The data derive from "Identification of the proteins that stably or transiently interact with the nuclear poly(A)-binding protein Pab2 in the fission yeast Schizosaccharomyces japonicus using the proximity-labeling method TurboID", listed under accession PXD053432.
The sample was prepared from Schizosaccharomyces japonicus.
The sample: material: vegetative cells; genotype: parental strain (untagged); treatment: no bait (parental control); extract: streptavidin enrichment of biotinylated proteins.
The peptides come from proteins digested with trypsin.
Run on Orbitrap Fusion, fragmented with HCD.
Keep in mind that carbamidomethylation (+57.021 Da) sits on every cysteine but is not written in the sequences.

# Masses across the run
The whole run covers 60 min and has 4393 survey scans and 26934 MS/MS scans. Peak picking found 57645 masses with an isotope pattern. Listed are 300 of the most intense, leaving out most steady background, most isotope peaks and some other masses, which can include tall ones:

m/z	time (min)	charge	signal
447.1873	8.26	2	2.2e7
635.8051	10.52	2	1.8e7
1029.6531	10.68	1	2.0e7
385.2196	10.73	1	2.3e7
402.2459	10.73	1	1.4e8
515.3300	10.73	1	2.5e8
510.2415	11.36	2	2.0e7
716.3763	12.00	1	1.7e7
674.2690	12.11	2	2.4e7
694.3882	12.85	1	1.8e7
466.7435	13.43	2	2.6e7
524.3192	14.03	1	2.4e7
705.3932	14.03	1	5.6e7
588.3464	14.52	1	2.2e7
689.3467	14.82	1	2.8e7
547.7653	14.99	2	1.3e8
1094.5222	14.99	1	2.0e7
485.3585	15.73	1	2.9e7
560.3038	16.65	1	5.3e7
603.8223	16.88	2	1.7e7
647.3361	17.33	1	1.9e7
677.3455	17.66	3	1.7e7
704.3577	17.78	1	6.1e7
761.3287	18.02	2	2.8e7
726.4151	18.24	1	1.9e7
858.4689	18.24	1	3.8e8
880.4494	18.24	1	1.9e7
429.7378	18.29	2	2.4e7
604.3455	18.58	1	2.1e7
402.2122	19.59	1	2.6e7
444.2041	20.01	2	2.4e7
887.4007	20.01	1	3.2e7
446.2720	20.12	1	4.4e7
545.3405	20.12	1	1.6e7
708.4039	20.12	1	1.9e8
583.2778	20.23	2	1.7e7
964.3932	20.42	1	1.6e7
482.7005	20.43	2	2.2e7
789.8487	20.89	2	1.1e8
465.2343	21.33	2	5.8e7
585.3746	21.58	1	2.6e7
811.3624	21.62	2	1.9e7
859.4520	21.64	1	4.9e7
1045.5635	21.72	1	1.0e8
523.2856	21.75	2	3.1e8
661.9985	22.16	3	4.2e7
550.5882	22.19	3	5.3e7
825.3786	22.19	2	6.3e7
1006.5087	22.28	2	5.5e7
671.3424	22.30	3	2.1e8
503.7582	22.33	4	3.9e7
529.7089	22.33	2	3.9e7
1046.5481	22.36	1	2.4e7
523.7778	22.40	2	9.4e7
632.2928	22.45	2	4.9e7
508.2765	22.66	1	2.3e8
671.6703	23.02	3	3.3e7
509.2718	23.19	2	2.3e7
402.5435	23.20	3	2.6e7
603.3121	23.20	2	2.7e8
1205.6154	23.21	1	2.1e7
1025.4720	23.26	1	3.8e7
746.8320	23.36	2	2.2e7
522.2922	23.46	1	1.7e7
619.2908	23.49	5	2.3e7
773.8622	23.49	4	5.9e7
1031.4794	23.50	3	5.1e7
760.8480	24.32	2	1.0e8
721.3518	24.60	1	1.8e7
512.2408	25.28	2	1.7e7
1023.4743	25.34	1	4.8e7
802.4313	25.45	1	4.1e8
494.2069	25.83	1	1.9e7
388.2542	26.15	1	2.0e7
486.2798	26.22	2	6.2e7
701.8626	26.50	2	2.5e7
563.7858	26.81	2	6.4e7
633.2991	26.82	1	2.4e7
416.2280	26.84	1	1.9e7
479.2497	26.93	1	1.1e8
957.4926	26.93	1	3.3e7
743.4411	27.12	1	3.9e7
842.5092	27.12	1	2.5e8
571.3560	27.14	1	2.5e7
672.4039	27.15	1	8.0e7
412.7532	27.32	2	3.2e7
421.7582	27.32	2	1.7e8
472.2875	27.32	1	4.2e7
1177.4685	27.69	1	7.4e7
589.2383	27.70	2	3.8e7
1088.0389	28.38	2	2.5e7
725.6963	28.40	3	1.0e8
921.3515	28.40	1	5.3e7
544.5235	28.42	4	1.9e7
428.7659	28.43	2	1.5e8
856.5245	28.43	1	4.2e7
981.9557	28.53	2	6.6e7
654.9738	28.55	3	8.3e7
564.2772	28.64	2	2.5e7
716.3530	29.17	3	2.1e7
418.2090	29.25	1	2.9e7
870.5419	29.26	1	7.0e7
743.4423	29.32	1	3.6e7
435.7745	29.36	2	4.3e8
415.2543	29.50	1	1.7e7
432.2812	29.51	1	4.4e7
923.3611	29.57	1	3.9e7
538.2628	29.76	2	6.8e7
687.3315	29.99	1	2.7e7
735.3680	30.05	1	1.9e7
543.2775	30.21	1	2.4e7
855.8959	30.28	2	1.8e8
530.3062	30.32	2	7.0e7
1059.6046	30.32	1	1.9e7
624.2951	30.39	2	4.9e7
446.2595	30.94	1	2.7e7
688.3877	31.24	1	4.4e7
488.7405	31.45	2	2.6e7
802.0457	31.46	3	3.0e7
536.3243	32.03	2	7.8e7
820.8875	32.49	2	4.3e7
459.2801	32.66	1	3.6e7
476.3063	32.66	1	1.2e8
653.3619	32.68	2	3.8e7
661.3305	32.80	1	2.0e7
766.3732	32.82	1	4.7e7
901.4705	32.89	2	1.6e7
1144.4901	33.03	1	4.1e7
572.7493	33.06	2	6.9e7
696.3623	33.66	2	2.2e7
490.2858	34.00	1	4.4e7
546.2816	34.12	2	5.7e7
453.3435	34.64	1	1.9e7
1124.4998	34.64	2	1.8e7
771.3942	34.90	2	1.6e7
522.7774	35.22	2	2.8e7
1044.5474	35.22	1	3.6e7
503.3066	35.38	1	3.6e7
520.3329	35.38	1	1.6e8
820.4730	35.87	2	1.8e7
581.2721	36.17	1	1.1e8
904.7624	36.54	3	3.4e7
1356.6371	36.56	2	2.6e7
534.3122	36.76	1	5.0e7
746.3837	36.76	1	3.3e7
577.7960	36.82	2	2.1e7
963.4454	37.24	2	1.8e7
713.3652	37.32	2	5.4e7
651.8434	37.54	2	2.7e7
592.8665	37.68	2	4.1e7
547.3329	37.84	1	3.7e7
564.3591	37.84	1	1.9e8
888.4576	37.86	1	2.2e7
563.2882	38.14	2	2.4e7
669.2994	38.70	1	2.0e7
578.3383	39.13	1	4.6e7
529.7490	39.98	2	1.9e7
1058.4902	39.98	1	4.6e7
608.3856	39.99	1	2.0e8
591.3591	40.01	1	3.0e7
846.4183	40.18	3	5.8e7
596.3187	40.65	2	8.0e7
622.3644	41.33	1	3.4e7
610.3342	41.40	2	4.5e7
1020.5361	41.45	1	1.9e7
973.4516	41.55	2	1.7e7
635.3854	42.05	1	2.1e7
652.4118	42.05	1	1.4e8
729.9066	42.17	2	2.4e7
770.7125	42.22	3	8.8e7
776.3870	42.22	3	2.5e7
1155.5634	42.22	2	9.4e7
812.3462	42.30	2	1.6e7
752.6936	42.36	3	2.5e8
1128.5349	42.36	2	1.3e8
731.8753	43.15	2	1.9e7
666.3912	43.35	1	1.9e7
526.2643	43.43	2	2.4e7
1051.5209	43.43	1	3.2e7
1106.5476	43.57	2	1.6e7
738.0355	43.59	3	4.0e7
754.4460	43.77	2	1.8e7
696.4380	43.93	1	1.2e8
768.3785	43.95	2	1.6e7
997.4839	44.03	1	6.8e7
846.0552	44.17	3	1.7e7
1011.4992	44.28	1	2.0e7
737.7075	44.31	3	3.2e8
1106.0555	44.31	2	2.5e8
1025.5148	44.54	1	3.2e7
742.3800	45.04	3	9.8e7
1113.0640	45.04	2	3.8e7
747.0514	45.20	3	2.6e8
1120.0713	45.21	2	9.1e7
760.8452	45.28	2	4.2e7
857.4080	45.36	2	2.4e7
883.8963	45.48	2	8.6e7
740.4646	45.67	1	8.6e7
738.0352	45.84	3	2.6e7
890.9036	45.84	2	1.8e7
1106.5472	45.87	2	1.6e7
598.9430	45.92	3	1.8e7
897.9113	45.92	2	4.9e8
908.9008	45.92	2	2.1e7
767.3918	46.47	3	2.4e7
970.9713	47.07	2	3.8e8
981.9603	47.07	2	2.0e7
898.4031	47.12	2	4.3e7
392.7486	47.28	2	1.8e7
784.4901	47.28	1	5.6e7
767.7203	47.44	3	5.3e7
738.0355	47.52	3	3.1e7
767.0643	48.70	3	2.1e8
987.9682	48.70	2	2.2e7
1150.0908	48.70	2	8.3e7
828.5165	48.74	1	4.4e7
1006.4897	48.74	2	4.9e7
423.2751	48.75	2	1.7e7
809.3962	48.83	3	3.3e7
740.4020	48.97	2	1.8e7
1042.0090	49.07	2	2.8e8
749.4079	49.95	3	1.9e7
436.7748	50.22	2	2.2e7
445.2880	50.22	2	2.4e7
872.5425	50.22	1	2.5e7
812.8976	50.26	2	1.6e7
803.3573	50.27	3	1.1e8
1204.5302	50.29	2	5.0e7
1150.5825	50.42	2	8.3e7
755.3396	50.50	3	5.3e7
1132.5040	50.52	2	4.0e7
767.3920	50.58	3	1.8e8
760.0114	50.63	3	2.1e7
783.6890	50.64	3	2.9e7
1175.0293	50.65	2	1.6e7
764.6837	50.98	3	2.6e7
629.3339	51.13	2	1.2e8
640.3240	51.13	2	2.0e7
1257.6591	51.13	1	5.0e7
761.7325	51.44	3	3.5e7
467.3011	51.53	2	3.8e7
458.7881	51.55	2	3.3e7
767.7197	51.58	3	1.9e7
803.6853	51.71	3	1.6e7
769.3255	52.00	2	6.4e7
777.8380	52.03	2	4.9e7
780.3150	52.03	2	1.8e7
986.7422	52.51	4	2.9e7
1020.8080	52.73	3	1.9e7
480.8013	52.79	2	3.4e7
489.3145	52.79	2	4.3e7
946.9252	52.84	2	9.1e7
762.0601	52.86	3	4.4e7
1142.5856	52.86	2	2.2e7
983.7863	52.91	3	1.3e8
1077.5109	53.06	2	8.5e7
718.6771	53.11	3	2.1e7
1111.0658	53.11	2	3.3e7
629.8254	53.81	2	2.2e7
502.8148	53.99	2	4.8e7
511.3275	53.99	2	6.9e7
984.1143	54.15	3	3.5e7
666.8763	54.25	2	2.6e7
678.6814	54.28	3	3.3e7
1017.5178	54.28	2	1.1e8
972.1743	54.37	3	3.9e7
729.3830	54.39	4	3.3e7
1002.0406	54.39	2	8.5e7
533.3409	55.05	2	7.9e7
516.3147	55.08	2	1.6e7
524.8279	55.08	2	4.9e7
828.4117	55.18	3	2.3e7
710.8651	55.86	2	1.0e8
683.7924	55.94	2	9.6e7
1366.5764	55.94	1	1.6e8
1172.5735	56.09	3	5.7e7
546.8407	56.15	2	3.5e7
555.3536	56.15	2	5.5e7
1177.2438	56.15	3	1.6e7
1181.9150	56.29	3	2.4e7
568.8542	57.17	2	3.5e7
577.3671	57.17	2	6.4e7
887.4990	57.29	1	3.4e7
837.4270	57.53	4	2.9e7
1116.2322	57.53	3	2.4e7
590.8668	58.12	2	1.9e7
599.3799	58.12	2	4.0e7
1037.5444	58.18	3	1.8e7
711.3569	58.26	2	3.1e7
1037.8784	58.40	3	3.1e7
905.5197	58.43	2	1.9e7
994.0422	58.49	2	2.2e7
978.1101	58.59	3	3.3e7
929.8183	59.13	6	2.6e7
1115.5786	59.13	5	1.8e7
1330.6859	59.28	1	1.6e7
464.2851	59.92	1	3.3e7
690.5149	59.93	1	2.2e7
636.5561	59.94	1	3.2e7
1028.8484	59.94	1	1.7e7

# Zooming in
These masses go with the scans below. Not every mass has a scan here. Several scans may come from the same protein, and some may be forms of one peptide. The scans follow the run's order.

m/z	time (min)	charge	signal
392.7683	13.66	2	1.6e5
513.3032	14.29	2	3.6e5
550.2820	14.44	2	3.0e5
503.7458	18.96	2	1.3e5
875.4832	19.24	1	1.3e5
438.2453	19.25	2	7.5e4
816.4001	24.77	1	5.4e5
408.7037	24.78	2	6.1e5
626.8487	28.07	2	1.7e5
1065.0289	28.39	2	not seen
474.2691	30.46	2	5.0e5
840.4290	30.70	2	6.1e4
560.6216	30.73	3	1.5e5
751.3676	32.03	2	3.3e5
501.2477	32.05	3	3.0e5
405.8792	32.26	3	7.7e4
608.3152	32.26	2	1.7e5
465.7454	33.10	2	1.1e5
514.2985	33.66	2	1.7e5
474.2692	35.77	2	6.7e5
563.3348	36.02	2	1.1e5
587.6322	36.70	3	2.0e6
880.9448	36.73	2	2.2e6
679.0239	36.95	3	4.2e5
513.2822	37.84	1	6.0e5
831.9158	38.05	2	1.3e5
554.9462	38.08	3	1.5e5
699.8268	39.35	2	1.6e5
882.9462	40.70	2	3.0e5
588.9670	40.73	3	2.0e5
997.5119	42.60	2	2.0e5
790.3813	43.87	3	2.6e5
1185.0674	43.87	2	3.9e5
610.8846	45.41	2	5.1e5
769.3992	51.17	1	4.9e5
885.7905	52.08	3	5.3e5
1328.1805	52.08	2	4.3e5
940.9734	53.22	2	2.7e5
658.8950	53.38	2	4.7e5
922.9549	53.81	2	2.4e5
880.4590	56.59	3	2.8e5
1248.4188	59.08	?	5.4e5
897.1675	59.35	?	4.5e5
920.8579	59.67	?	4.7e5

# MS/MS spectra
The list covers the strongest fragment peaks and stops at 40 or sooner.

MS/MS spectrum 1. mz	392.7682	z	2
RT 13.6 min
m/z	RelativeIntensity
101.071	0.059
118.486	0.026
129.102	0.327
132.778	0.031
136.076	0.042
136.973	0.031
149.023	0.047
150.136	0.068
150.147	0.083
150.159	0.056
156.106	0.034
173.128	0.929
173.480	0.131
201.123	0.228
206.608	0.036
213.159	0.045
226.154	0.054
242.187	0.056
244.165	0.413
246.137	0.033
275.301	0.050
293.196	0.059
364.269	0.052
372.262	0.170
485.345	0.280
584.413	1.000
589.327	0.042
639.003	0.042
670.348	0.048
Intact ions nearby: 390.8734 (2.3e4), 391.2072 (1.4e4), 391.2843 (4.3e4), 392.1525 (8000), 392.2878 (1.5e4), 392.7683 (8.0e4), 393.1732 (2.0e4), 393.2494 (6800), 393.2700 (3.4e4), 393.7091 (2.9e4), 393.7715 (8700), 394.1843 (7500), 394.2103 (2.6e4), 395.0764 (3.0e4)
Peptide call: TVVLKPK
Confidence: fair, 80%
Other candidates: nothing close
Protein: proline--tRNA ligase (prs1, B6K068), if the peptide is right
Identified fragments: y1-H2O+ = 129.102, a2+ = 173.128, b2+ = 201.123, int VL = 213.159, y2-H2O+ = 226.154, int LK = 242.187, y2+ = 244.165, y3+ = 372.262, y4+ = 485.345, y5+ = 584.413

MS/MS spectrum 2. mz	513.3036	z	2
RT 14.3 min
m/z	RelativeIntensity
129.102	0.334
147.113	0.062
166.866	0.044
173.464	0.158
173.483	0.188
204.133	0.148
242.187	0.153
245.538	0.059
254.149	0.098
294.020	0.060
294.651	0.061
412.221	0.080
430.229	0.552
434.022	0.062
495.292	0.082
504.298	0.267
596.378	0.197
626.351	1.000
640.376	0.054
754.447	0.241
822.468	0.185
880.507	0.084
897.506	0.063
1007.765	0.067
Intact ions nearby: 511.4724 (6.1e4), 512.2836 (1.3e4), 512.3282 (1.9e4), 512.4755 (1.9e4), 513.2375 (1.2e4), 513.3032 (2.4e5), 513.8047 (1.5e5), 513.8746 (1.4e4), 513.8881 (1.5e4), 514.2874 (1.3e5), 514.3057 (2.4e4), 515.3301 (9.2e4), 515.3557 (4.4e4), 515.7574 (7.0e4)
Peptide call: GTLKPVPEGK
Confidence: firm, 99%
Other candidates: nothing close
Protein: asparagine--tRNA ligase (nrs1, B6K2Q1)
Identified fragments: y1-H2O+ = 129.102, y1+ = 147.113, y2+ = 204.133, int LK = 242.187, b3-H2O+ = 254.149, y4-H2O+ = 412.221, y4+ = 430.229, parent-H2O++ = 504.298, b6+ = 596.378, y6+ = 626.351, y7+ = 754.447, b8+ = 822.468

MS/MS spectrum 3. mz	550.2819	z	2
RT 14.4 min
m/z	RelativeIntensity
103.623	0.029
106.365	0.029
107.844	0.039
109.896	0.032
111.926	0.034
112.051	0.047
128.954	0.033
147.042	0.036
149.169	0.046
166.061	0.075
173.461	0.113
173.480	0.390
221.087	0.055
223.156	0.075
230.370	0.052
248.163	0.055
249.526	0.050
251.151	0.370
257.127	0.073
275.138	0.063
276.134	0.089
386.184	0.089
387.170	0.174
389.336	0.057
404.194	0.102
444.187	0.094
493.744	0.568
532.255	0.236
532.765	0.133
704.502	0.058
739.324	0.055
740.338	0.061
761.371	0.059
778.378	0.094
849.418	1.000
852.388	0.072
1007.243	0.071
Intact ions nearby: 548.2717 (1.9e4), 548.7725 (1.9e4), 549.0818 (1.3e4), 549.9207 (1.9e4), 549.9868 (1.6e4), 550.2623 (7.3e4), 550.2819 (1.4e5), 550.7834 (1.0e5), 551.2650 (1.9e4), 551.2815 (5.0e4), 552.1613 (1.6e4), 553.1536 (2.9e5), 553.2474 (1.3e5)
Peptide call: LHAQCEITK
Confidence: firm, 98%
Other candidates: nothing close
Protein: Heat shock protein Pdr13 (ssz1, B6JY51)
Identified fragments: a2+ = 223.156, y2+ = 248.163, b2+ = 251.151, y8++ = 493.744, b6+ = 739.324, y6+ = 778.378, y7+ = 849.418

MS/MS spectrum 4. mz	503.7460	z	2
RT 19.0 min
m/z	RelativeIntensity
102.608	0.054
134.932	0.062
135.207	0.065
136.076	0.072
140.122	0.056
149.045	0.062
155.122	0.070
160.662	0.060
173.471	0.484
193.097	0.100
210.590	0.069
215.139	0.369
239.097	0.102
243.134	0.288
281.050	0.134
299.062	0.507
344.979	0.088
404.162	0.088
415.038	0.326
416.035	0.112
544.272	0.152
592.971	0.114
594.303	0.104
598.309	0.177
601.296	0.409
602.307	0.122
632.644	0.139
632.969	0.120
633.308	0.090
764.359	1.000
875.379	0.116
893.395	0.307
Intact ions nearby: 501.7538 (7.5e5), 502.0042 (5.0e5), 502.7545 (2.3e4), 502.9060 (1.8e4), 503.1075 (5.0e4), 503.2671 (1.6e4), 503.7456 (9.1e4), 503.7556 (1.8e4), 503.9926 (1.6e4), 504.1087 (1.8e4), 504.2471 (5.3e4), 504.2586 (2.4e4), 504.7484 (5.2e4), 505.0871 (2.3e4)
Peptide call: IEYGPNDAK
Confidence: good, 85%
Other candidates: nothing close
Protein: proline--tRNA ligase (prs1, B6K068)
Identified fragments: imm Y = 136.076, a2+ = 215.139, b2+ = 243.134, y5+ = 544.272, y6+ = 601.296, y7+ = 764.359, y8-H2O+ = 875.379, y8+ = 893.395

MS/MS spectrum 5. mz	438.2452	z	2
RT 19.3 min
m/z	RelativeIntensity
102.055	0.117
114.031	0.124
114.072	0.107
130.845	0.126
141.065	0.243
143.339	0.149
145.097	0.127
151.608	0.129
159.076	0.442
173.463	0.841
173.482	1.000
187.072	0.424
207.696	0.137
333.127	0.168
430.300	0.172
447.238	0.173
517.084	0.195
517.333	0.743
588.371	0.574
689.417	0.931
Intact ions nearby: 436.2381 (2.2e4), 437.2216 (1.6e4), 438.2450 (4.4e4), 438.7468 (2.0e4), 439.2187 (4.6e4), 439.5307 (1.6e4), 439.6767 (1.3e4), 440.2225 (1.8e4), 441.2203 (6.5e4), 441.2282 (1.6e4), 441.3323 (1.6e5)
Peptide call: GETASAVLK
Confidence: firm, 99%
Other candidates: nothing close
Protein: asparagine--tRNA ligase (nrs1, B6K2Q1)
Identified fragments: imm E = 102.055, a2+ = 159.076, b2+ = 187.072, y4+ = 430.300, y5+ = 517.333, y6+ = 588.371, y7+ = 689.417

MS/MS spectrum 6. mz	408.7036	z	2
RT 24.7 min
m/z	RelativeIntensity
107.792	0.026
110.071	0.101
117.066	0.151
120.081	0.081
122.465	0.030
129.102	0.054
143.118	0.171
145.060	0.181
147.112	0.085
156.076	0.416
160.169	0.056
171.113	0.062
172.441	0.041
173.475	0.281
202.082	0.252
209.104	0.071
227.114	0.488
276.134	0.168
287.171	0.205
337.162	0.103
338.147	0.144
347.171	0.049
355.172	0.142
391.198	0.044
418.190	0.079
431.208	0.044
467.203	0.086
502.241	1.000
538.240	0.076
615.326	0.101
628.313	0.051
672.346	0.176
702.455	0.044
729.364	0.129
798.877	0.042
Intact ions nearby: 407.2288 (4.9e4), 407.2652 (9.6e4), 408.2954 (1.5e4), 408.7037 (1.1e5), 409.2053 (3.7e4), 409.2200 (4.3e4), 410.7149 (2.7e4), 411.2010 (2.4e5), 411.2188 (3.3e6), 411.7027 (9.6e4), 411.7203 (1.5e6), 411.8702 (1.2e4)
Peptide call: SGGIFQAH
Confidence: firm, 99%
Other candidates: nothing close
Protein: K37 (rpl8b, B6JUU0)
Identified fragments: imm H = 110.071, a2+ = 117.066, imm F = 120.081, int GI-CO = 143.118, b2+ = 145.060, y1+ = 156.076, int GI = 171.113, b3+ = 202.082, y2-H2O+ = 209.104, y2+ = 227.114, int FQ = 276.134, y3-H2O+ = 337.162, y3-NH3+ = 338.147, int FQA = 347.171, y3+ = 355.172, y4+ = 502.241, y5+ = 615.326, y6+ = 672.346, y7+ = 729.364

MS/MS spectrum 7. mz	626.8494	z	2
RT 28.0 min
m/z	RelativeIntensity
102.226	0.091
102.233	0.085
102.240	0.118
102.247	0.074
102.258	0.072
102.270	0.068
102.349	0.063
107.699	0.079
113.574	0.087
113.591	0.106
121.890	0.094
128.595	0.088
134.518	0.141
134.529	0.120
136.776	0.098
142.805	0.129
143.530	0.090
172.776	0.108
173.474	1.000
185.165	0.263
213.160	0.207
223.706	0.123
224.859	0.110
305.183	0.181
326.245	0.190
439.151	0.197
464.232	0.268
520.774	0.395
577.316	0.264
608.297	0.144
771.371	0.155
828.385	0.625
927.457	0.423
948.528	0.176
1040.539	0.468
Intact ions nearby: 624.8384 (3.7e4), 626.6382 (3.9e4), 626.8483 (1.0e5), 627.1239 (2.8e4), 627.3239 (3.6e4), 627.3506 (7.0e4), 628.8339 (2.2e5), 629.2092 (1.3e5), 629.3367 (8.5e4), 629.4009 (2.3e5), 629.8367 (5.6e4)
Peptide call: VIIVGHDVDTGK
Confidence: firm, 99%
Other candidates: nothing close
Protein: K37 (rpl8b, B6JUU0)
Identified fragments: a2+ = 185.165, b2+ = 213.160, y3+ = 305.183, b3+ = 326.245, y9++ = 464.232, y10++ = 520.774, y11++ = 577.316, y7+ = 771.371, y8+ = 828.385, y9+ = 927.457, y10+ = 1040.539

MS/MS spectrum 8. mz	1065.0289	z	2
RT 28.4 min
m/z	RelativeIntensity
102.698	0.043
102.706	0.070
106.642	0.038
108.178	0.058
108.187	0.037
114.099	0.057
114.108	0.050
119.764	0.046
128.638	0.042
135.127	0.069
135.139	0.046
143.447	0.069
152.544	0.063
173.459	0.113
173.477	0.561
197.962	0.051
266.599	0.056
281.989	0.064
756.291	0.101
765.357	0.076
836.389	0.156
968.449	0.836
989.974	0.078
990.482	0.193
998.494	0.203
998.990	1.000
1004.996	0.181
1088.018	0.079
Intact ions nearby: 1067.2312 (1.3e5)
Peptide call: not identified

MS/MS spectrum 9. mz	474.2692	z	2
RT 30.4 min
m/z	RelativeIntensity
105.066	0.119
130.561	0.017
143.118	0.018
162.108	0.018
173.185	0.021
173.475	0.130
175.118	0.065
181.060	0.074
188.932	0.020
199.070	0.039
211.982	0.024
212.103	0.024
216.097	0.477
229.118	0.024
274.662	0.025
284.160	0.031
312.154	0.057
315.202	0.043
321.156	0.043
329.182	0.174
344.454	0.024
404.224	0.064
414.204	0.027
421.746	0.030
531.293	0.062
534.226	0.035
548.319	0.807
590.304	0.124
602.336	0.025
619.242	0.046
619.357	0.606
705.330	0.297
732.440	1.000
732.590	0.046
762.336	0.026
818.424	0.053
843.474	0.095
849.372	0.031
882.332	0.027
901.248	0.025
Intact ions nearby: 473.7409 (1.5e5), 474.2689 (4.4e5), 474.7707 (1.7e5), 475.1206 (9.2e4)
Peptide call: SQLAPLYR
Confidence: good, 95%
Other candidates: nothing close
Protein: Nuclear transport factor 2 (nxt2, B6K2F6)
Identified fragments: y1+ = 175.118, b2-NH3+ = 199.070, b2+ = 216.097, y4++ = 274.662, b3-NH3+ = 312.154, y2-NH3+ = 321.156, b3+ = 329.182, y4-NH3+ = 531.293, y4+ = 548.319, y5+ = 619.357, y6+ = 732.440, y7-NH3+ = 843.474

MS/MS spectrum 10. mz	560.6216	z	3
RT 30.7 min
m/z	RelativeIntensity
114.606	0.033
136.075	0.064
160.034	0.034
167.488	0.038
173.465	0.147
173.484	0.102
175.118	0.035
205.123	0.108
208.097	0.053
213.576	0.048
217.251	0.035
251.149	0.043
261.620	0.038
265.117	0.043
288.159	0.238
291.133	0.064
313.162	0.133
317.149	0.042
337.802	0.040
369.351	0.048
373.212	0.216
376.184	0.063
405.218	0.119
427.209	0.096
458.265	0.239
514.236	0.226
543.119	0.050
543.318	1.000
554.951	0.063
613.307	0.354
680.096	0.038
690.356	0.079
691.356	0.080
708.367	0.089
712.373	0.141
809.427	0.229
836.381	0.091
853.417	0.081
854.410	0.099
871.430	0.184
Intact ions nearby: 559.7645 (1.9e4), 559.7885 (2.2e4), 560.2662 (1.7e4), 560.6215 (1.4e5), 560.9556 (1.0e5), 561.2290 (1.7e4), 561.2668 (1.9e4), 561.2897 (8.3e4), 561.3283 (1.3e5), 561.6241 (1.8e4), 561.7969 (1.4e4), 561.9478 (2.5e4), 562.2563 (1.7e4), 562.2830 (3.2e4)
Peptide call: QIHLSEYPVVSHDR
Confidence: firm, 99%
Other candidates: nothing close
Protein: proline--tRNA ligase (prs1, B6K068)
Identified fragments: imm Y = 136.075, y1+ = 175.118, y7++ = 405.218, y3+ = 427.209, y4+ = 514.236, parent-NH3+++ = 554.951, y5+ = 613.307, b6-H2O+ = 690.356, b6+ = 708.367, y6+ = 712.373, y7+ = 809.427, b7-H2O+ = 853.417, b7-NH3+ = 854.410, b7+ = 871.430

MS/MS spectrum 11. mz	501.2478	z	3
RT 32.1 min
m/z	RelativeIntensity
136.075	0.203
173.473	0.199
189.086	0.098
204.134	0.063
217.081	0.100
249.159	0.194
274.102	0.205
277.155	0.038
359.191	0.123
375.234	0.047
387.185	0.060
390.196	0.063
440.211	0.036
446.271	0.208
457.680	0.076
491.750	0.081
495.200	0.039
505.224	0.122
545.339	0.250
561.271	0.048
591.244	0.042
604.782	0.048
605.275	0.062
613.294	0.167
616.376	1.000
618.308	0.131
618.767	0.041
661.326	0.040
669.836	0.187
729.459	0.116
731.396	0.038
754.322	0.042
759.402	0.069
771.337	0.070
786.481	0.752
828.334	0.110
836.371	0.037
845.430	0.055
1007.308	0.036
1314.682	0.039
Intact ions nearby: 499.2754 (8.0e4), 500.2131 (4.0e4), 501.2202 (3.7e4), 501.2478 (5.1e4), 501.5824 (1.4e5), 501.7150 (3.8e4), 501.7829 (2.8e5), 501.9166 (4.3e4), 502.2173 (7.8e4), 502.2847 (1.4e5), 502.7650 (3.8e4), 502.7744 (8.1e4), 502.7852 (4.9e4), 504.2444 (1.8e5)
Peptide call: YLNEHNILDGEGK
Confidence: firm, 99%
Other candidates: nothing close
Protein: asparagine--tRNA ligase (nrs1, B6K2Q1)
Identified fragments: imm Y = 136.075, y2+ = 204.134, a2+ = 249.159, b2+ = 277.155, y4+ = 390.196, y9++ = 491.750, y5+ = 505.224, y11-NH3++ = 604.782, y11++ = 613.294, y6+ = 618.308, y12-NH3++ = 661.326, y12++ = 669.836, y7+ = 731.396, b6-NH3+ = 754.322, b6+ = 771.337, y8+ = 845.430
Likely interfering peptide: SEGIAVASLR (2+, m/z 501.78): b2+ = 217.081, b3+ = 274.102, y3+ = 375.234, b4+ = 387.185, y4+ = 446.271, y5+ = 545.339, y6+ = 616.376, y7+ = 729.459, y8+ = 786.481

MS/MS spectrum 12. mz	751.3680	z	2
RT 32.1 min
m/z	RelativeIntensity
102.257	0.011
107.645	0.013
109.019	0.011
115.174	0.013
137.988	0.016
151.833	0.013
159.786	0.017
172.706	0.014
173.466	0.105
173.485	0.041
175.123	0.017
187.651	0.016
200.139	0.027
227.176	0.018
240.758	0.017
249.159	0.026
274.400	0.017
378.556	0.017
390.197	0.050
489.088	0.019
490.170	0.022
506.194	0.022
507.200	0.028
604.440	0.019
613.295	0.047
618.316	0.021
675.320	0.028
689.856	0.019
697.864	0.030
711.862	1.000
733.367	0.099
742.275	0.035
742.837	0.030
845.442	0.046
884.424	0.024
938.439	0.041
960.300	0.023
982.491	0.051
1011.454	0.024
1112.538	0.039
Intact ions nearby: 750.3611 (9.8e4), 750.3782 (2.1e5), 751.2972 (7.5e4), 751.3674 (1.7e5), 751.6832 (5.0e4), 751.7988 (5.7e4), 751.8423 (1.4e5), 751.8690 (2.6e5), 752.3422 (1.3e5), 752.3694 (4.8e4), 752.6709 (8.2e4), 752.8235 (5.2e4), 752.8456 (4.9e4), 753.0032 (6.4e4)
The same neutral mass as scan 11, in a different charge state and at about the same time. The peaks in common include scan 11's y4+, y6+, y8+ and y11++.
Peptide call: YLNEHNILDGEGK
Confidence: good, 90%
Other candidates: nothing close
Protein: asparagine--tRNA ligase (nrs1, B6K2Q1)
Identified fragments: a2+ = 249.159, y4+ = 390.197, y11++ = 613.295, y6+ = 618.316, y8+ = 845.442, b7+ = 884.424, y9+ = 982.491, b9+ = 1112.538

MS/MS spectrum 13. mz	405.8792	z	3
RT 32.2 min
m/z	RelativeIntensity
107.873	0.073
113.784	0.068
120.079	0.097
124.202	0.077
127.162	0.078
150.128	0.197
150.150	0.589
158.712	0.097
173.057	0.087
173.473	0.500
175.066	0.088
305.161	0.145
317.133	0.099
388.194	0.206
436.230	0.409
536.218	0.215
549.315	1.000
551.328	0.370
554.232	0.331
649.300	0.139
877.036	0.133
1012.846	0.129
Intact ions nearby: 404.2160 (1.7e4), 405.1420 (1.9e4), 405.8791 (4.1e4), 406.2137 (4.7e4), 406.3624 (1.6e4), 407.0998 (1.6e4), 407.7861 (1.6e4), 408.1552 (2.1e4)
Peptide call: NSHNTILNFR
Confidence: good, 90%
Other candidates: nothing close
Protein: Heat shock protein Pdr13 (ssz1, B6JY51)
Identified fragments: imm F = 120.079, y2-NH3+ = 305.161, y3+ = 436.230, b5-H2O+ = 536.218, y4+ = 549.315, b5+ = 554.232, b6-H2O+ = 649.300

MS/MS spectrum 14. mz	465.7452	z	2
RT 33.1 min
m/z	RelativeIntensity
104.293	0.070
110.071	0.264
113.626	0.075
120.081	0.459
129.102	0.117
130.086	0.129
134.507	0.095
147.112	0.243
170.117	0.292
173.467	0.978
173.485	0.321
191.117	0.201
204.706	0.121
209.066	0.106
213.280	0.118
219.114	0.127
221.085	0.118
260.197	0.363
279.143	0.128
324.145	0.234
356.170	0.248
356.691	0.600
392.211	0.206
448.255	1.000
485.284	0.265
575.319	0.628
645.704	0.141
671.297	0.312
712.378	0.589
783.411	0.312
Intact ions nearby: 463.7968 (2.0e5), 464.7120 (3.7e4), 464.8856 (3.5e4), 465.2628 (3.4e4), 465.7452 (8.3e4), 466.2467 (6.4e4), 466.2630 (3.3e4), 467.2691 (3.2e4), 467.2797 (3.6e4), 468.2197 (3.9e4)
Peptide call: FAHWELK
Confidence: firm, 98%
Other candidates: nothing close
Protein: proline--tRNA ligase (prs1, B6K068)
Identified fragments: imm H = 110.071, imm F = 120.081, y1-H2O+ = 129.102, y1-NH3+ = 130.086, y1+ = 147.112, a2+ = 191.117, b2+ = 219.114, y2+ = 260.197, int HW = 324.145, b3+ = 356.170, y5++ = 356.691, y6++ = 392.211, y4+ = 575.319, b5+ = 671.297, y5+ = 712.378, y6+ = 783.411

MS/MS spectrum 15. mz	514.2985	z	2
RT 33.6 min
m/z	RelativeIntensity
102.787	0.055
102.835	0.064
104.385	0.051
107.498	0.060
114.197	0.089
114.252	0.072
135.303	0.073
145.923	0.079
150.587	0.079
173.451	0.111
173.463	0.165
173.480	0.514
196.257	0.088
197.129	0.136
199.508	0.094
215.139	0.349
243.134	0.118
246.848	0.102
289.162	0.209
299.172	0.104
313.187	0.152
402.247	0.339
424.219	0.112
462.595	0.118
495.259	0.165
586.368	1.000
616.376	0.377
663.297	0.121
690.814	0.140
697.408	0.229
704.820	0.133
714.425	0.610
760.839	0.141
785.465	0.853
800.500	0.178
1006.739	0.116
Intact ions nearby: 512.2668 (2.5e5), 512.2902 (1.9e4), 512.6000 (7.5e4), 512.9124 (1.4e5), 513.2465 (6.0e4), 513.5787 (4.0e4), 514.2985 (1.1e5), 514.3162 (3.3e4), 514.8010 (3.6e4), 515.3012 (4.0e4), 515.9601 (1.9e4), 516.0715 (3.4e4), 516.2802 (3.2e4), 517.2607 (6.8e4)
Peptide call: ELAQALINR
Confidence: firm, 99%
Other candidates: nothing close
Protein: Nucleolar protein 2 (nop2, B6K2E9)
Identified fragments: a2+ = 215.139, b2+ = 243.134, y2+ = 289.162, int LAQ = 313.187, y3+ = 402.247, b4-H2O+ = 424.219, b5-H2O+ = 495.259, y5+ = 586.368, y6+ = 714.425, y7+ = 785.465

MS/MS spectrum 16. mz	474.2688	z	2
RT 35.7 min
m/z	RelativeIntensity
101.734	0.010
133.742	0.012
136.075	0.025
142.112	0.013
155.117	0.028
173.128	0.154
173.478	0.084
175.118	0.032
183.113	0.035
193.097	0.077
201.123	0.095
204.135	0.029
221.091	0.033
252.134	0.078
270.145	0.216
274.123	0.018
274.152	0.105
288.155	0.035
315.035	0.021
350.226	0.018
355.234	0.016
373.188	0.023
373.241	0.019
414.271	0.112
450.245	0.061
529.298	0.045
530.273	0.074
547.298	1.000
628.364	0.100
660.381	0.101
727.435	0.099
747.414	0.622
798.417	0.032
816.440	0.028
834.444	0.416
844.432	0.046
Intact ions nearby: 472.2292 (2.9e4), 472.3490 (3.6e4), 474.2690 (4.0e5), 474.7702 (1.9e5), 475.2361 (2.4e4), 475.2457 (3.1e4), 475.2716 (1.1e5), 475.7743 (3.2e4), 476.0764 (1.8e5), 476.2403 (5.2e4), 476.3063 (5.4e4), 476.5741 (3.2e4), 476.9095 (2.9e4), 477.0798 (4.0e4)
Peptide call: LSSLPFQR
Confidence: firm, 99%
Other candidates: nothing close
Protein: Nuclear transport factor 2 (nxt2, B6K2F6)
Identified fragments: a2+ = 173.128, y1+ = 175.118, b2-H2O+ = 183.113, b2+ = 201.123, b3-H2O+ = 270.145, y4++ = 274.152, b3+ = 288.155, int PFQ = 373.188, y3+ = 450.245, y4-NH3+ = 530.273, y4+ = 547.298, y5+ = 660.381, y6+ = 747.414, y7-H2O+ = 816.440, y7+ = 834.444

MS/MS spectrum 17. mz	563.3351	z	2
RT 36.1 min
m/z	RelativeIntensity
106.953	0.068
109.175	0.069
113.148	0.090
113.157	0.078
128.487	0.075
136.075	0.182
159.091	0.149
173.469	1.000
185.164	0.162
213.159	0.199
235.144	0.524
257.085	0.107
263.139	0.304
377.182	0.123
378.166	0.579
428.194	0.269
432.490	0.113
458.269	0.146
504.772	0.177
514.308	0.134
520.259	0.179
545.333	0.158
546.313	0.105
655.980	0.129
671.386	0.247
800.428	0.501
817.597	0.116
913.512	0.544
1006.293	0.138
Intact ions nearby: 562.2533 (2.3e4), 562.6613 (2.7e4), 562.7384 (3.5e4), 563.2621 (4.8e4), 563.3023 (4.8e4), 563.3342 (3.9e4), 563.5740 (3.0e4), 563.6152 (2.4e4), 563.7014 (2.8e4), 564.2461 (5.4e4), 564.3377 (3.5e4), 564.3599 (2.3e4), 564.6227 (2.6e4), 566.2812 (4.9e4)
Peptide call: VLIEVNPSVR
Confidence: good, 90%
Other candidates: nothing close
Protein: Ribosome biogenesis protein Mra1 (mra1, B6JZI4)
Identified fragments: a2+ = 185.164, b2+ = 213.159, y4+ = 458.269, y6+ = 671.386, y7+ = 800.428, y8+ = 913.512

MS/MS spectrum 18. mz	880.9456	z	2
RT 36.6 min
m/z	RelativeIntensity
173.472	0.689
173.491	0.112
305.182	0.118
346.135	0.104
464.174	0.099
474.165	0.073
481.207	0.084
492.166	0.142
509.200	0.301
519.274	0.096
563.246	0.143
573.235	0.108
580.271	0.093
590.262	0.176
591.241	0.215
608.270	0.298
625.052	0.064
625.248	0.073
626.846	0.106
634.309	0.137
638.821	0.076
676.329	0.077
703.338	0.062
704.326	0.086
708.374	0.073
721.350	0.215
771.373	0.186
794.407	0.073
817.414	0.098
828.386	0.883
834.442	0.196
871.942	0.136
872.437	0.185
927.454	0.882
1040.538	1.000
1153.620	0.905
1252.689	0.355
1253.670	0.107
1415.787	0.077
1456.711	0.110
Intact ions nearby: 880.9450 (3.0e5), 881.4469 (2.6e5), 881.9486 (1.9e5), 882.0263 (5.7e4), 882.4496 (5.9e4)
Compared with scan 7, the neutral mass is about 508.19 Da heavier. Shared peaks include scan 7's y3+, y7+, y8+, y9+ and y10+. Moved by the same mass: that scan's b2+ to 721.350 (b7+ here), b3+ to 834.442 (b8+ here).
Peptide call: SSGNYVIIVGHDVDTGK
Confidence: firm, 99%
Other candidates: nothing close
Protein: K37 (rpl8b, B6JUU0)
Identified fragments: y3+ = 305.182, b4+ = 346.135, a5+ = 481.207, b5-NH3+ = 492.166, b5+ = 509.200, y5+ = 519.274, a6+ = 580.271, b6-H2O+ = 590.262, b6-NH3+ = 591.241, b6+ = 608.270, y12++ = 626.846, y6+ = 634.309, b7-H2O+ = 703.338, b7-NH3+ = 704.326, y13++ = 708.374, b7+ = 721.350, y7+ = 771.373, b8-NH3+ = 817.414, y8+ = 828.386, b8+ = 834.442, parent-H2O++ = 871.942, parent-NH3++ = 872.437, y9+ = 927.454, y10+ = 1040.538, y11+ = 1153.620, y12+ = 1252.689, b14+ = 1456.711

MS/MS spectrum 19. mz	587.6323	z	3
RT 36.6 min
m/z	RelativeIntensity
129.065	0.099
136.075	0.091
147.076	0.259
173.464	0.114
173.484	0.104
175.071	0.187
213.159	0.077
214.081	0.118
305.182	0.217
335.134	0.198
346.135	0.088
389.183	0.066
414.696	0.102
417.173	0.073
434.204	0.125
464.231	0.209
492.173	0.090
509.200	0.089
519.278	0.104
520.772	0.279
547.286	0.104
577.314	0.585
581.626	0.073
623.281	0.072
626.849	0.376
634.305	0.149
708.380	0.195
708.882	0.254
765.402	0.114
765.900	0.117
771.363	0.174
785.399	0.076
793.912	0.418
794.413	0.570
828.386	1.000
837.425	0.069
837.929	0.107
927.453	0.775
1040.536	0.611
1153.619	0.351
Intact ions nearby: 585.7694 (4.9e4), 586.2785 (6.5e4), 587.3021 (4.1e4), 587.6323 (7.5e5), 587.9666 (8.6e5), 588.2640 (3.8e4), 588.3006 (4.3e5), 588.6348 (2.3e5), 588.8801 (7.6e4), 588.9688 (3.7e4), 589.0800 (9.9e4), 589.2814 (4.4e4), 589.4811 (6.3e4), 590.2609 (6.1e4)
The same neutral mass as scan 18, at another charge and at about the same time. Shared peaks include that scan's y6+, y7+, y8+, y9+, y10+, y11+, y12++ and y13++.
Peptide call: SSGNYVIIVGHDVDTGK
Confidence: firm, 99%
Other candidates: nothing close
Protein: K37 (rpl8b, B6JUU0)
Identified fragments: imm Y = 136.075, a2+ = 147.076, b2+ = 175.071, int VI = 213.159, b3-H2O+ = 214.081, y3+ = 305.182, int GNY = 335.134, b4+ = 346.135, y8++ = 414.696, int GNYV = 434.204, y9++ = 464.231, b5-NH3+ = 492.173, b5+ = 509.200, y5+ = 519.278, y10++ = 520.772, y11++ = 577.314, parent-H2O+++ = 581.626, y12++ = 626.849, y6+ = 634.305, y13++ = 708.380, y13++ M+1 = 708.882, y14++ = 765.402, y14++ M+1 = 765.900, y7+ = 771.363, y15-NH3++ = 785.399, y15++ = 793.912, y15++ M+1 = 794.413, y8+ = 828.386, y16++ = 837.425, y16++ M+1 = 837.929, y9+ = 927.453, y10+ = 1040.536, y11+ = 1153.619

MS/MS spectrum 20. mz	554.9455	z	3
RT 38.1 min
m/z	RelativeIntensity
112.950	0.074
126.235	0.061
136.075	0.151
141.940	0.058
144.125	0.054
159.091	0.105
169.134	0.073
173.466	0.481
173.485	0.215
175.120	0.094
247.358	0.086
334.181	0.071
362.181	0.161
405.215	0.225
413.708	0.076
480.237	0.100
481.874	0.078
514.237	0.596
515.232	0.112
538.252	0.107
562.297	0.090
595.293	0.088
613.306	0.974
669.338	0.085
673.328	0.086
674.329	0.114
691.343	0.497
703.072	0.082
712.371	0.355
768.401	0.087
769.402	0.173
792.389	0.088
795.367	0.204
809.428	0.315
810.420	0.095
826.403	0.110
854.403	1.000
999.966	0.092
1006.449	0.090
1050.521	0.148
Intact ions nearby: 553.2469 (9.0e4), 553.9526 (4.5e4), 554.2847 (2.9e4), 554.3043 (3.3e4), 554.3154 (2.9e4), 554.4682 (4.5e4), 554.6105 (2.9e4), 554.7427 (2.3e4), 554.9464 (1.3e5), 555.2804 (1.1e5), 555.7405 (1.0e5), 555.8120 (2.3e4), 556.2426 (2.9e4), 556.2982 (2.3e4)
Compared with scan 10, the neutral mass is about 17.03 Da lighter. Recurring here: scan 10's y1+, y4+, y5+, y6+, y7+ and y7++. Moved by the same mass: scan 10's b6+ to 691.343, b7+ to 854.403.
Peptide call: (pyro)-QIHLSEYPVVSHDR
Confidence: firm, 99%
Other candidates: nothing close
Protein: proline--tRNA ligase (prs1, B6K068)
Identified fragments: imm Y = 136.075, y1+ = 175.120, a3+ = 334.181, b3+ = 362.181, y7++ = 405.215, y12+++ = 480.237, y4+ = 514.237, b5+ = 562.297, y5-H2O+ = 595.293, y5+ = 613.306, b6-H2O+ = 673.328, b6+ = 691.343, y6+ = 712.371, y7-NH3+ = 792.389, y7+ = 809.428, a7+ = 826.403, b7+ = 854.403, b9+ = 1050.521

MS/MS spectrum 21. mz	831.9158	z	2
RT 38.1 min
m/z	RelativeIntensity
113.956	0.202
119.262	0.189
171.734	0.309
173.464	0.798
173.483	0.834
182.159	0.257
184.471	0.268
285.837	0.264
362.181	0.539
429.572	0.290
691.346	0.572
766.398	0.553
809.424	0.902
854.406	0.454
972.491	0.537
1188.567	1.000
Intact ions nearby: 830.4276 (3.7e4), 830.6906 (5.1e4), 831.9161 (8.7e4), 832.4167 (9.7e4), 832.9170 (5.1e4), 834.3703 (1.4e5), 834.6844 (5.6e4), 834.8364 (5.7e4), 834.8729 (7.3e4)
Same neutral mass as scan 20, in a different charge state and at about the same time. Recurring here: scan 20's b3+, b6+, b7+ and y7+.
Peptide call: (pyro)-QIHLSEYPVVSHDR
Confidence: good, 90%
Other candidates: nothing close
Protein: proline--tRNA ligase (prs1, B6K068)
Identified fragments: b3+ = 362.181, b6+ = 691.346, y7+ = 809.424, b7+ = 854.406, y8+ = 972.491, y10+ = 1188.567

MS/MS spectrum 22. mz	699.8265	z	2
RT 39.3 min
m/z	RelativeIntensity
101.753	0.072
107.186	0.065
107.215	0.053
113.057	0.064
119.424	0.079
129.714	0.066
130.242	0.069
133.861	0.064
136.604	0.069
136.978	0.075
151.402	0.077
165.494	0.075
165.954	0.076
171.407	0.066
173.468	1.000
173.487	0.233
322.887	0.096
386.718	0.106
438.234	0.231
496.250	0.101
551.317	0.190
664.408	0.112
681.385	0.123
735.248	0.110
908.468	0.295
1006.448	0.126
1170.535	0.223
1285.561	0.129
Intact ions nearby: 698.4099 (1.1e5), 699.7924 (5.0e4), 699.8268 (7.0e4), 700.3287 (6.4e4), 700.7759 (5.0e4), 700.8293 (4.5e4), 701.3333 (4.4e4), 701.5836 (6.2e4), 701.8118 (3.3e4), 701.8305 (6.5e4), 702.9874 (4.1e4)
Peptide call: IDDM(ox)DELLAGYK
Confidence: firm, 99%
Other candidates: nothing close
Protein: asparagine--tRNA ligase (nrs1, B6K2Q1)
Identified fragments: y4+ = 438.234, y5+ = 551.317, y6+ = 664.408, b6+ = 735.248, y8+ = 908.468, y10+ = 1170.535, y11+ = 1285.561

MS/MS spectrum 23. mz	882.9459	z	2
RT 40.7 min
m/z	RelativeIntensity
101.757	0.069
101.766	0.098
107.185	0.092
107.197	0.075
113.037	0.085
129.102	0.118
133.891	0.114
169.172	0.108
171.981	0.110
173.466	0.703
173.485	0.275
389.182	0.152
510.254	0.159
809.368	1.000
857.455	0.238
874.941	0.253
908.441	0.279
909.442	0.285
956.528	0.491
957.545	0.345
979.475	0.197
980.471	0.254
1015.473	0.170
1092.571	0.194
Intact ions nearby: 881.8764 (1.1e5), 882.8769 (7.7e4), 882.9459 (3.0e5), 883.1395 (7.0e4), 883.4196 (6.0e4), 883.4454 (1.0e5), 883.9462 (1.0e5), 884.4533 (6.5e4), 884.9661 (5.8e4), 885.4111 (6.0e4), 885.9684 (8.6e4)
Peptide call: KLDGCVIAVPSDFSEK
Confidence: good, 90%
Other candidates: nothing close
Protein: Heat shock protein Pdr13 (ssz1, B6JY51)
Identified fragments: y1-H2O+ = 129.102, y4+ = 510.254, y7+ = 809.368, b8+ = 857.455, y8+ = 908.441, y8+ M+1 = 909.442, b9+ = 956.528, y9+ = 979.475, y10+ = 1092.571

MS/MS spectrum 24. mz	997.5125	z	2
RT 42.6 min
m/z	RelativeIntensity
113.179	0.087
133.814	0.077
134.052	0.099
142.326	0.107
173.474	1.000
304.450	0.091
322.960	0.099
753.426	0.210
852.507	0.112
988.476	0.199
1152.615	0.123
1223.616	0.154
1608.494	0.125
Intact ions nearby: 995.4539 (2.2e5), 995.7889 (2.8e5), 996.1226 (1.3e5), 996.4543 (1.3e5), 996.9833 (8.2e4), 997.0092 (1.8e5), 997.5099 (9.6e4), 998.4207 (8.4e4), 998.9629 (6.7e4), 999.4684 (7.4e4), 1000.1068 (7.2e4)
Peptide call: EWAAALQAANDVPAHSLTK at M+1
Confidence: tentative, 60%
Other candidates: nothing close
Protein: proline--tRNA ligase (prs1, B6K068), if the peptide is right
Identified fragments: y7+ = 753.426, y8+ = 852.507, y11+ = 1152.615, y12+ = 1223.616

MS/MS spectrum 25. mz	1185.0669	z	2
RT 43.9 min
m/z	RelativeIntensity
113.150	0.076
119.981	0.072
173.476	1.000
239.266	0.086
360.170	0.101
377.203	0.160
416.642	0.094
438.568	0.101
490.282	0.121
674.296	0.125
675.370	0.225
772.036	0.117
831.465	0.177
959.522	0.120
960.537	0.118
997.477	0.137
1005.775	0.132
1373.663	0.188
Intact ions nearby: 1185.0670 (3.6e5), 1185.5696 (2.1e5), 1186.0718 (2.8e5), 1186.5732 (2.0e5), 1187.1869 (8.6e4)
Peptide call: NESM(ox)LTFENTQVQGVANITEK
Confidence: good, 90%
Other candidates: nothing close
Protein: Nuclear transport factor 2 (nxt2, B6K2F6)
Identified fragments: y3-NH3+ = 360.170, y3+ = 377.203, y4+ = 490.282, y6+ = 675.370, y8+ = 831.465, y9+ = 959.522

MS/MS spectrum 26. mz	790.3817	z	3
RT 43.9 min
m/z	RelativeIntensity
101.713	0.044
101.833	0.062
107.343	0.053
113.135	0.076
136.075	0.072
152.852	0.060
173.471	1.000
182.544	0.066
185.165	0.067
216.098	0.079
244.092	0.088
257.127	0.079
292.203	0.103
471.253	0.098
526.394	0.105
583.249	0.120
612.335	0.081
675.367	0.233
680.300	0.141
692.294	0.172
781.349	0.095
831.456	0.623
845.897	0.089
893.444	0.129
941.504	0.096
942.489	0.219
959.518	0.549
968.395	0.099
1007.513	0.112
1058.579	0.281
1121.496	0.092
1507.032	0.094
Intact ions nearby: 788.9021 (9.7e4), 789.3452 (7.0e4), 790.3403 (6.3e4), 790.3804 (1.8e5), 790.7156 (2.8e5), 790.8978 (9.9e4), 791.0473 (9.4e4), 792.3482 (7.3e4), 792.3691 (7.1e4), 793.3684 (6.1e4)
Same neutral mass as scan 25, at another charge and at about the same time. The peaks in common include scan 25's y6+, y8+ and y9+.
Peptide call: NESM(ox)LTFENTQVQGVANITEK
Confidence: good, 90%
Other candidates: nothing close
Protein: Nuclear transport factor 2 (nxt2, B6K2F6)
Identified fragments: a2+ = 216.098, b2+ = 244.092, y9-H2O++ = 471.253, y6+ = 675.367, b6+ = 692.294, y8+ = 831.456, y9-H2O+ = 941.504, y9-NH3+ = 942.489, y9+ = 959.518, b8+ = 968.395, y10+ = 1058.579

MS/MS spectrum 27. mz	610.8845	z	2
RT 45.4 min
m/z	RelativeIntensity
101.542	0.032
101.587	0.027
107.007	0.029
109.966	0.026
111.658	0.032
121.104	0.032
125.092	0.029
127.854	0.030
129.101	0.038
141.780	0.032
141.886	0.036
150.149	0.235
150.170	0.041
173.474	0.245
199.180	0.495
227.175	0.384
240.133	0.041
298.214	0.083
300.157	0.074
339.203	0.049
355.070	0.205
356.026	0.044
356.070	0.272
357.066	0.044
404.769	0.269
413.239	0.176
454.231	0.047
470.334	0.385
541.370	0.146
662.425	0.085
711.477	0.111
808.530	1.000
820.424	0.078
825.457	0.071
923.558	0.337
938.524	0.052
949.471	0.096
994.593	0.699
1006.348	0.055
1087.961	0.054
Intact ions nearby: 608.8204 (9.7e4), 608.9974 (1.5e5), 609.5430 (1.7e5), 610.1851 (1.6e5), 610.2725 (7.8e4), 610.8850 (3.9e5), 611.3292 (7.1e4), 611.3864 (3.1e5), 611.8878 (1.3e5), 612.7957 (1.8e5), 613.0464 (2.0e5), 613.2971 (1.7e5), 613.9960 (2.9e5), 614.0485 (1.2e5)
Peptide call: LLADPVAAPLIK
Confidence: firm, 99%
Other candidates: nothing close
Protein: asparagine--tRNA ligase (nrs1, B6K2Q1)
Identified fragments: y1-H2O+ = 129.101, a2+ = 199.180, b2+ = 227.175, int AAP = 240.133, b3+ = 298.214, int LAD = 300.157, int PVAA = 339.203, y8++ = 404.769, b4+ = 413.239, y4+ = 470.334, y5+ = 541.370, y7+ = 711.477, y8+ = 808.530, y9+ = 923.558, y10+ = 994.593

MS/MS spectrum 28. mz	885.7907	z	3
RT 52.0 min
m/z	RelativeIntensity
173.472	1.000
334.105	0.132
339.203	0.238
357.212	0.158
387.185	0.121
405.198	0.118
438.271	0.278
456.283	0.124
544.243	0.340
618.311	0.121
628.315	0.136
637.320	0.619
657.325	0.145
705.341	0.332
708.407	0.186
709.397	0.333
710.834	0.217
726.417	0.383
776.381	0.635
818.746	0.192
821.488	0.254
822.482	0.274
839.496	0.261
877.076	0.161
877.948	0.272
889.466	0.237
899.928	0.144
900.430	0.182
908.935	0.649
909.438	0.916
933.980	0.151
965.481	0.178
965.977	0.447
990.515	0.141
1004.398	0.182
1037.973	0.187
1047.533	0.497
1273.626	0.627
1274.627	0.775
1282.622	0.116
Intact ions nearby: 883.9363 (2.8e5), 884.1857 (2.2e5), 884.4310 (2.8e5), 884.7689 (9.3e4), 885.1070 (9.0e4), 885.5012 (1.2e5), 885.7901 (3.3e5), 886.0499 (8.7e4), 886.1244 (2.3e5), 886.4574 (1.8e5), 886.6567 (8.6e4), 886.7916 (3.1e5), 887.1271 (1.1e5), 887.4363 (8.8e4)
Peptide call: AALTVGNVLPIGEM(ox)PEGTIASNVEEK
Confidence: firm, 99%
Other candidates: nothing close
Protein: K37 (rpl8b, B6JUU0)
Identified fragments: int GEM(ox) = 334.105, b4-H2O+ = 339.203, b4+ = 357.212, y3-H2O+ = 387.185, y3+ = 405.198, b5-H2O+ = 438.271, b5+ = 456.283, int PIGEM(ox) = 544.243, y5+ = 618.311, y12-H2O++ = 628.315, y12++ = 637.320, y6+ = 705.341, b8-H2O+ = 708.407, b8-NH3+ = 709.397, y13++ = 710.834, b8+ = 726.417, y7+ = 776.381, b9-H2O+ = 821.488, b9-NH3+ = 822.482, b9+ = 839.496, y8+ = 889.466, y17-H2O++ = 899.928, y17-NH3++ = 900.430, y17++ = 908.935, y17++ M+1 = 909.438, y18++ = 965.481, y9+ = 990.515, y10+ = 1047.533, y12+ = 1273.626, y12+ M+1 = 1274.627

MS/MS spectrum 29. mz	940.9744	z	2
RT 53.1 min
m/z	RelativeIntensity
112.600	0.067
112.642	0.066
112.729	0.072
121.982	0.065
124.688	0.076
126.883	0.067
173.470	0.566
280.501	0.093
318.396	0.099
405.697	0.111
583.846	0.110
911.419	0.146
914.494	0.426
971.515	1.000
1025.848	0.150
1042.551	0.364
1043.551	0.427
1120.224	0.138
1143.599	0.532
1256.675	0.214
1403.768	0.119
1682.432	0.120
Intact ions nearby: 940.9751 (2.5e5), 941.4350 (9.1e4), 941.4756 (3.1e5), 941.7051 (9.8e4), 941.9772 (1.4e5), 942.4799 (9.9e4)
Peptide call: ANYEFLTAGPESAIELR
Confidence: good, 90%
Other candidates: nothing close
Protein: asparagine--tRNA ligase (nrs1, B6K2Q1)
Identified fragments: y8+ = 914.494, y9+ = 971.515, y10+ = 1042.551, y10+ M+1 = 1043.551, y11+ = 1143.599, y12+ = 1256.675

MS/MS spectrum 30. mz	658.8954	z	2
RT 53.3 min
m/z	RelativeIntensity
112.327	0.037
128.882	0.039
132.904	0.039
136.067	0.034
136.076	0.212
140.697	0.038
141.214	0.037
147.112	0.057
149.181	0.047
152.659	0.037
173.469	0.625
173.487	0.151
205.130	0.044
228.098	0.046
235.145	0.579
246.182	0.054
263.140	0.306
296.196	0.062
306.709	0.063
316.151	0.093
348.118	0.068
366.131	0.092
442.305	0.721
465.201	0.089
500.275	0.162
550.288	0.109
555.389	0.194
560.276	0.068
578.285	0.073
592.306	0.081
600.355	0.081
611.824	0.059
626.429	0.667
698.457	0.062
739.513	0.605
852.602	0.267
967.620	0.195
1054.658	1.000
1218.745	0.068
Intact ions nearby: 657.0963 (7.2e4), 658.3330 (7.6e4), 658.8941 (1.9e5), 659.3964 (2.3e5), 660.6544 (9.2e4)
Peptide call: VYSDLLALPVVK
Confidence: firm, 99%
Other candidates: nothing close
Protein: proline--tRNA ligase (prs1, B6K068)
Identified fragments: imm Y = 136.076, y1+ = 147.112, a2+ = 235.145, y2+ = 246.182, b2+ = 263.140, int PVV = 296.196, int SDL = 316.151, int YSD = 366.131, y4+ = 442.305, b4+ = 465.201, a5+ = 550.288, y5+ = 555.389, b5-H2O+ = 560.276, b5+ = 578.285, y11-H2O++ = 600.355, y6+ = 626.429, y7+ = 739.513, y8+ = 852.602, y9+ = 967.620, y10+ = 1054.658

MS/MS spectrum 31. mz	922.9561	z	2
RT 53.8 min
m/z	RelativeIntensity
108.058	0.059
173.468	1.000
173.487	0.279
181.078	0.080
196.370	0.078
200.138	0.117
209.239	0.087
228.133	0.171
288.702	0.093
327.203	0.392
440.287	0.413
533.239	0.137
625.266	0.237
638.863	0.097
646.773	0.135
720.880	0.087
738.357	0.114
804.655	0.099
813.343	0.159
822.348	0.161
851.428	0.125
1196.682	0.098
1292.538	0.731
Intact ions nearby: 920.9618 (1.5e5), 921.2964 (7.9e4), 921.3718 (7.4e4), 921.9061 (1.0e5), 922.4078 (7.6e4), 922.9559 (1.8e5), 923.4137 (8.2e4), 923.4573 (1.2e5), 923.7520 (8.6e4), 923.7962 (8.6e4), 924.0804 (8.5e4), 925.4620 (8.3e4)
Peptide call: NLVLIPWCNTTPCEK
Confidence: good, 90%
Other candidates: nothing close
Protein: proline--tRNA ligase (prs1, B6K068)
Identified fragments: a2+ = 200.138, b2+ = 228.133, b3+ = 327.203, b4+ = 440.287, y4+ = 533.239, y10++ = 646.773, y10+ = 1292.538

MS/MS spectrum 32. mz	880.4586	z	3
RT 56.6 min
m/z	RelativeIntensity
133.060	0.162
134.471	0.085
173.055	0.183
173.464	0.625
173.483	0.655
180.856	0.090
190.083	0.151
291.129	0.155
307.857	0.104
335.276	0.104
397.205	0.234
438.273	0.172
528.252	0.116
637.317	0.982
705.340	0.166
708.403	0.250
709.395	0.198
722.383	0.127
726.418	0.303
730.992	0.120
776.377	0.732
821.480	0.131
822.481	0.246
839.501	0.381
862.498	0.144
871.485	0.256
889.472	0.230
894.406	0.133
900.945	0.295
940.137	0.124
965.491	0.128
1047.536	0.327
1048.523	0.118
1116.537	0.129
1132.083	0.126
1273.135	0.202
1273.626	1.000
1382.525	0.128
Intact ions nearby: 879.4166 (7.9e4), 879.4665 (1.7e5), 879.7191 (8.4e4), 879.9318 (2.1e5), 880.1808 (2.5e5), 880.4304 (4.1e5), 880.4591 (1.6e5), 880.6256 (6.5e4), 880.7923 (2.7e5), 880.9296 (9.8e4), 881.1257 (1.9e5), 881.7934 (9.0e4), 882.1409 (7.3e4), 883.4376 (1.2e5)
Compared with scan 28, the neutral mass is about 16.00 Da lighter. Shared peaks include that scan's b8+, b9+, y6+, y7+, y8+, y10+, y12+ and y12++. Moved by the same mass, divided by the ion's charge: scan 28's y17++ to 900.945.
Peptide call: AALTVGNVLPIGEMPEGTIASNVEEK
Confidence: good, 90%
Other candidates: nothing close
Protein: K37 (rpl8b, B6JUU0)
Identified fragments: b5-H2O+ = 438.273, int PIGEM = 528.252, y12++ = 637.317, y6+ = 705.340, b8-H2O+ = 708.403, b8-NH3+ = 709.395, b8+ = 726.418, y7+ = 776.377, b9-H2O+ = 821.480, b9-NH3+ = 822.481, b9+ = 839.501, y8+ = 889.472, y17++ = 900.945, y10+ = 1047.536, y12+ = 1273.626

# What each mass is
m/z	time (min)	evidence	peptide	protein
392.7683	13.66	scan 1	TVVLKPK (uncertain)	prs1, if the peptide is right
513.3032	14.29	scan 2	GTLKPVPEGK	nrs1
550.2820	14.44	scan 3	LHAQCEITK	ssz1
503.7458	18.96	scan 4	IEYGPNDAK	prs1
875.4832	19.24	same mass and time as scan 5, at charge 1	GETASAVLK	nrs1
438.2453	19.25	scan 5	GETASAVLK	nrs1
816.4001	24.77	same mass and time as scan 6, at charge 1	SGGIFQAH	rpl8b
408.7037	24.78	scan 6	SGGIFQAH	rpl8b
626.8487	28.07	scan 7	VIIVGHDVDTGK	rpl8b
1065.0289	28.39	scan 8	unlabelled	-
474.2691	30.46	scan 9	SQLAPLYR	nxt2
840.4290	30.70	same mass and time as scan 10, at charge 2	QIHLSEYPVVSHDR	prs1
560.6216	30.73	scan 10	QIHLSEYPVVSHDR	prs1
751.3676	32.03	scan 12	YLNEHNILDGEGK	nrs1
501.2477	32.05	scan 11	YLNEHNILDGEGK	nrs1
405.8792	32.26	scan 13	NSHNTILNFR	ssz1
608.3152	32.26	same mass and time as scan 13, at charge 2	NSHNTILNFR	ssz1
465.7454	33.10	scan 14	FAHWELK	prs1
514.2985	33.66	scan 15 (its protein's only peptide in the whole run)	ELAQALINR	nop2 (rests on one peptide)
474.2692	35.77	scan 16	LSSLPFQR	nxt2
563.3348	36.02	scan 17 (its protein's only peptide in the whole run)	VLIEVNPSVR	mra1 (rests on one peptide)
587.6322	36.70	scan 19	SSGNYVIIVGHDVDTGK	rpl8b
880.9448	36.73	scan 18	SSGNYVIIVGHDVDTGK	rpl8b
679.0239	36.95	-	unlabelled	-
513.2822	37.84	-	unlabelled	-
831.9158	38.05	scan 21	(pyro)-QIHLSEYPVVSHDR	prs1
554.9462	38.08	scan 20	(pyro)-QIHLSEYPVVSHDR	prs1
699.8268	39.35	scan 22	IDDM(ox)DELLAGYK	nrs1
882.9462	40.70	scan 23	KLDGCVIAVPSDFSEK	ssz1
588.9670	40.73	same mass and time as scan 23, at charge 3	KLDGCVIAVPSDFSEK	ssz1
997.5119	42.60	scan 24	EWAAALQAANDVPAHSLTK at M+1 (uncertain)	prs1, if the peptide is right
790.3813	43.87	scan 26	NESM(ox)LTFENTQVQGVANITEK	nxt2
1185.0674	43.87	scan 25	NESM(ox)LTFENTQVQGVANITEK	nxt2
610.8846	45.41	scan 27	LLADPVAAPLIK	nrs1
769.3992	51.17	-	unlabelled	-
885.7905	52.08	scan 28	AALTVGNVLPIGEM(ox)PEGTIASNVEEK	rpl8b
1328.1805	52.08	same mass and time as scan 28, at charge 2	AALTVGNVLPIGEM(ox)PEGTIASNVEEK	rpl8b
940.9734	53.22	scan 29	ANYEFLTAGPESAIELR	nrs1
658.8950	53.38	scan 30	VYSDLLALPVVK	prs1
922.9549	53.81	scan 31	NLVLIPWCNTTPCEK	prs1
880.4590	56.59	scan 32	AALTVGNVLPIGEMPEGTIASNVEEK	rpl8b
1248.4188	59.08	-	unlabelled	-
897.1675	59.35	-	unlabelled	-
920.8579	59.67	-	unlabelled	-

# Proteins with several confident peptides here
- Scans 2, 5, 11, 12, 22, 27 and 29: 6 peptides of asparagine--tRNA ligase (nrs1, B6K2Q1). These scans cover residues 185-211, 260-268, 386-397, 421-433 and 501-512 of its 570 residues.
- Scans 3, 13 and 23: 3 peptides of Heat shock protein Pdr13 (ssz1, B6JY51). These scans cover residues 66-75, 146-161 and 271-279 of its 546 residues.
- Scans 4, 10, 14, 20, 21, 30 and 31: 5 peptides of proline--tRNA ligase (prs1, B6K068). These scans cover residues 12-25, 383-394, 546-552, 558-566 and 632-646 of its 711 residues. Scans 1 and 24 may belong here too.
- Scans 6, 7, 18, 19, 28 and 32: 4 peptides of K37 (rpl8b, B6JUU0). These scans cover residues 11-18, 93-118 and 128-144 of its 253 residues.
- Scans 9, 16, 25 and 26: 3 peptides of Nuclear transport factor 2 (nxt2, B6K2F6). These scans cover residues 24-60 of its 123 residues.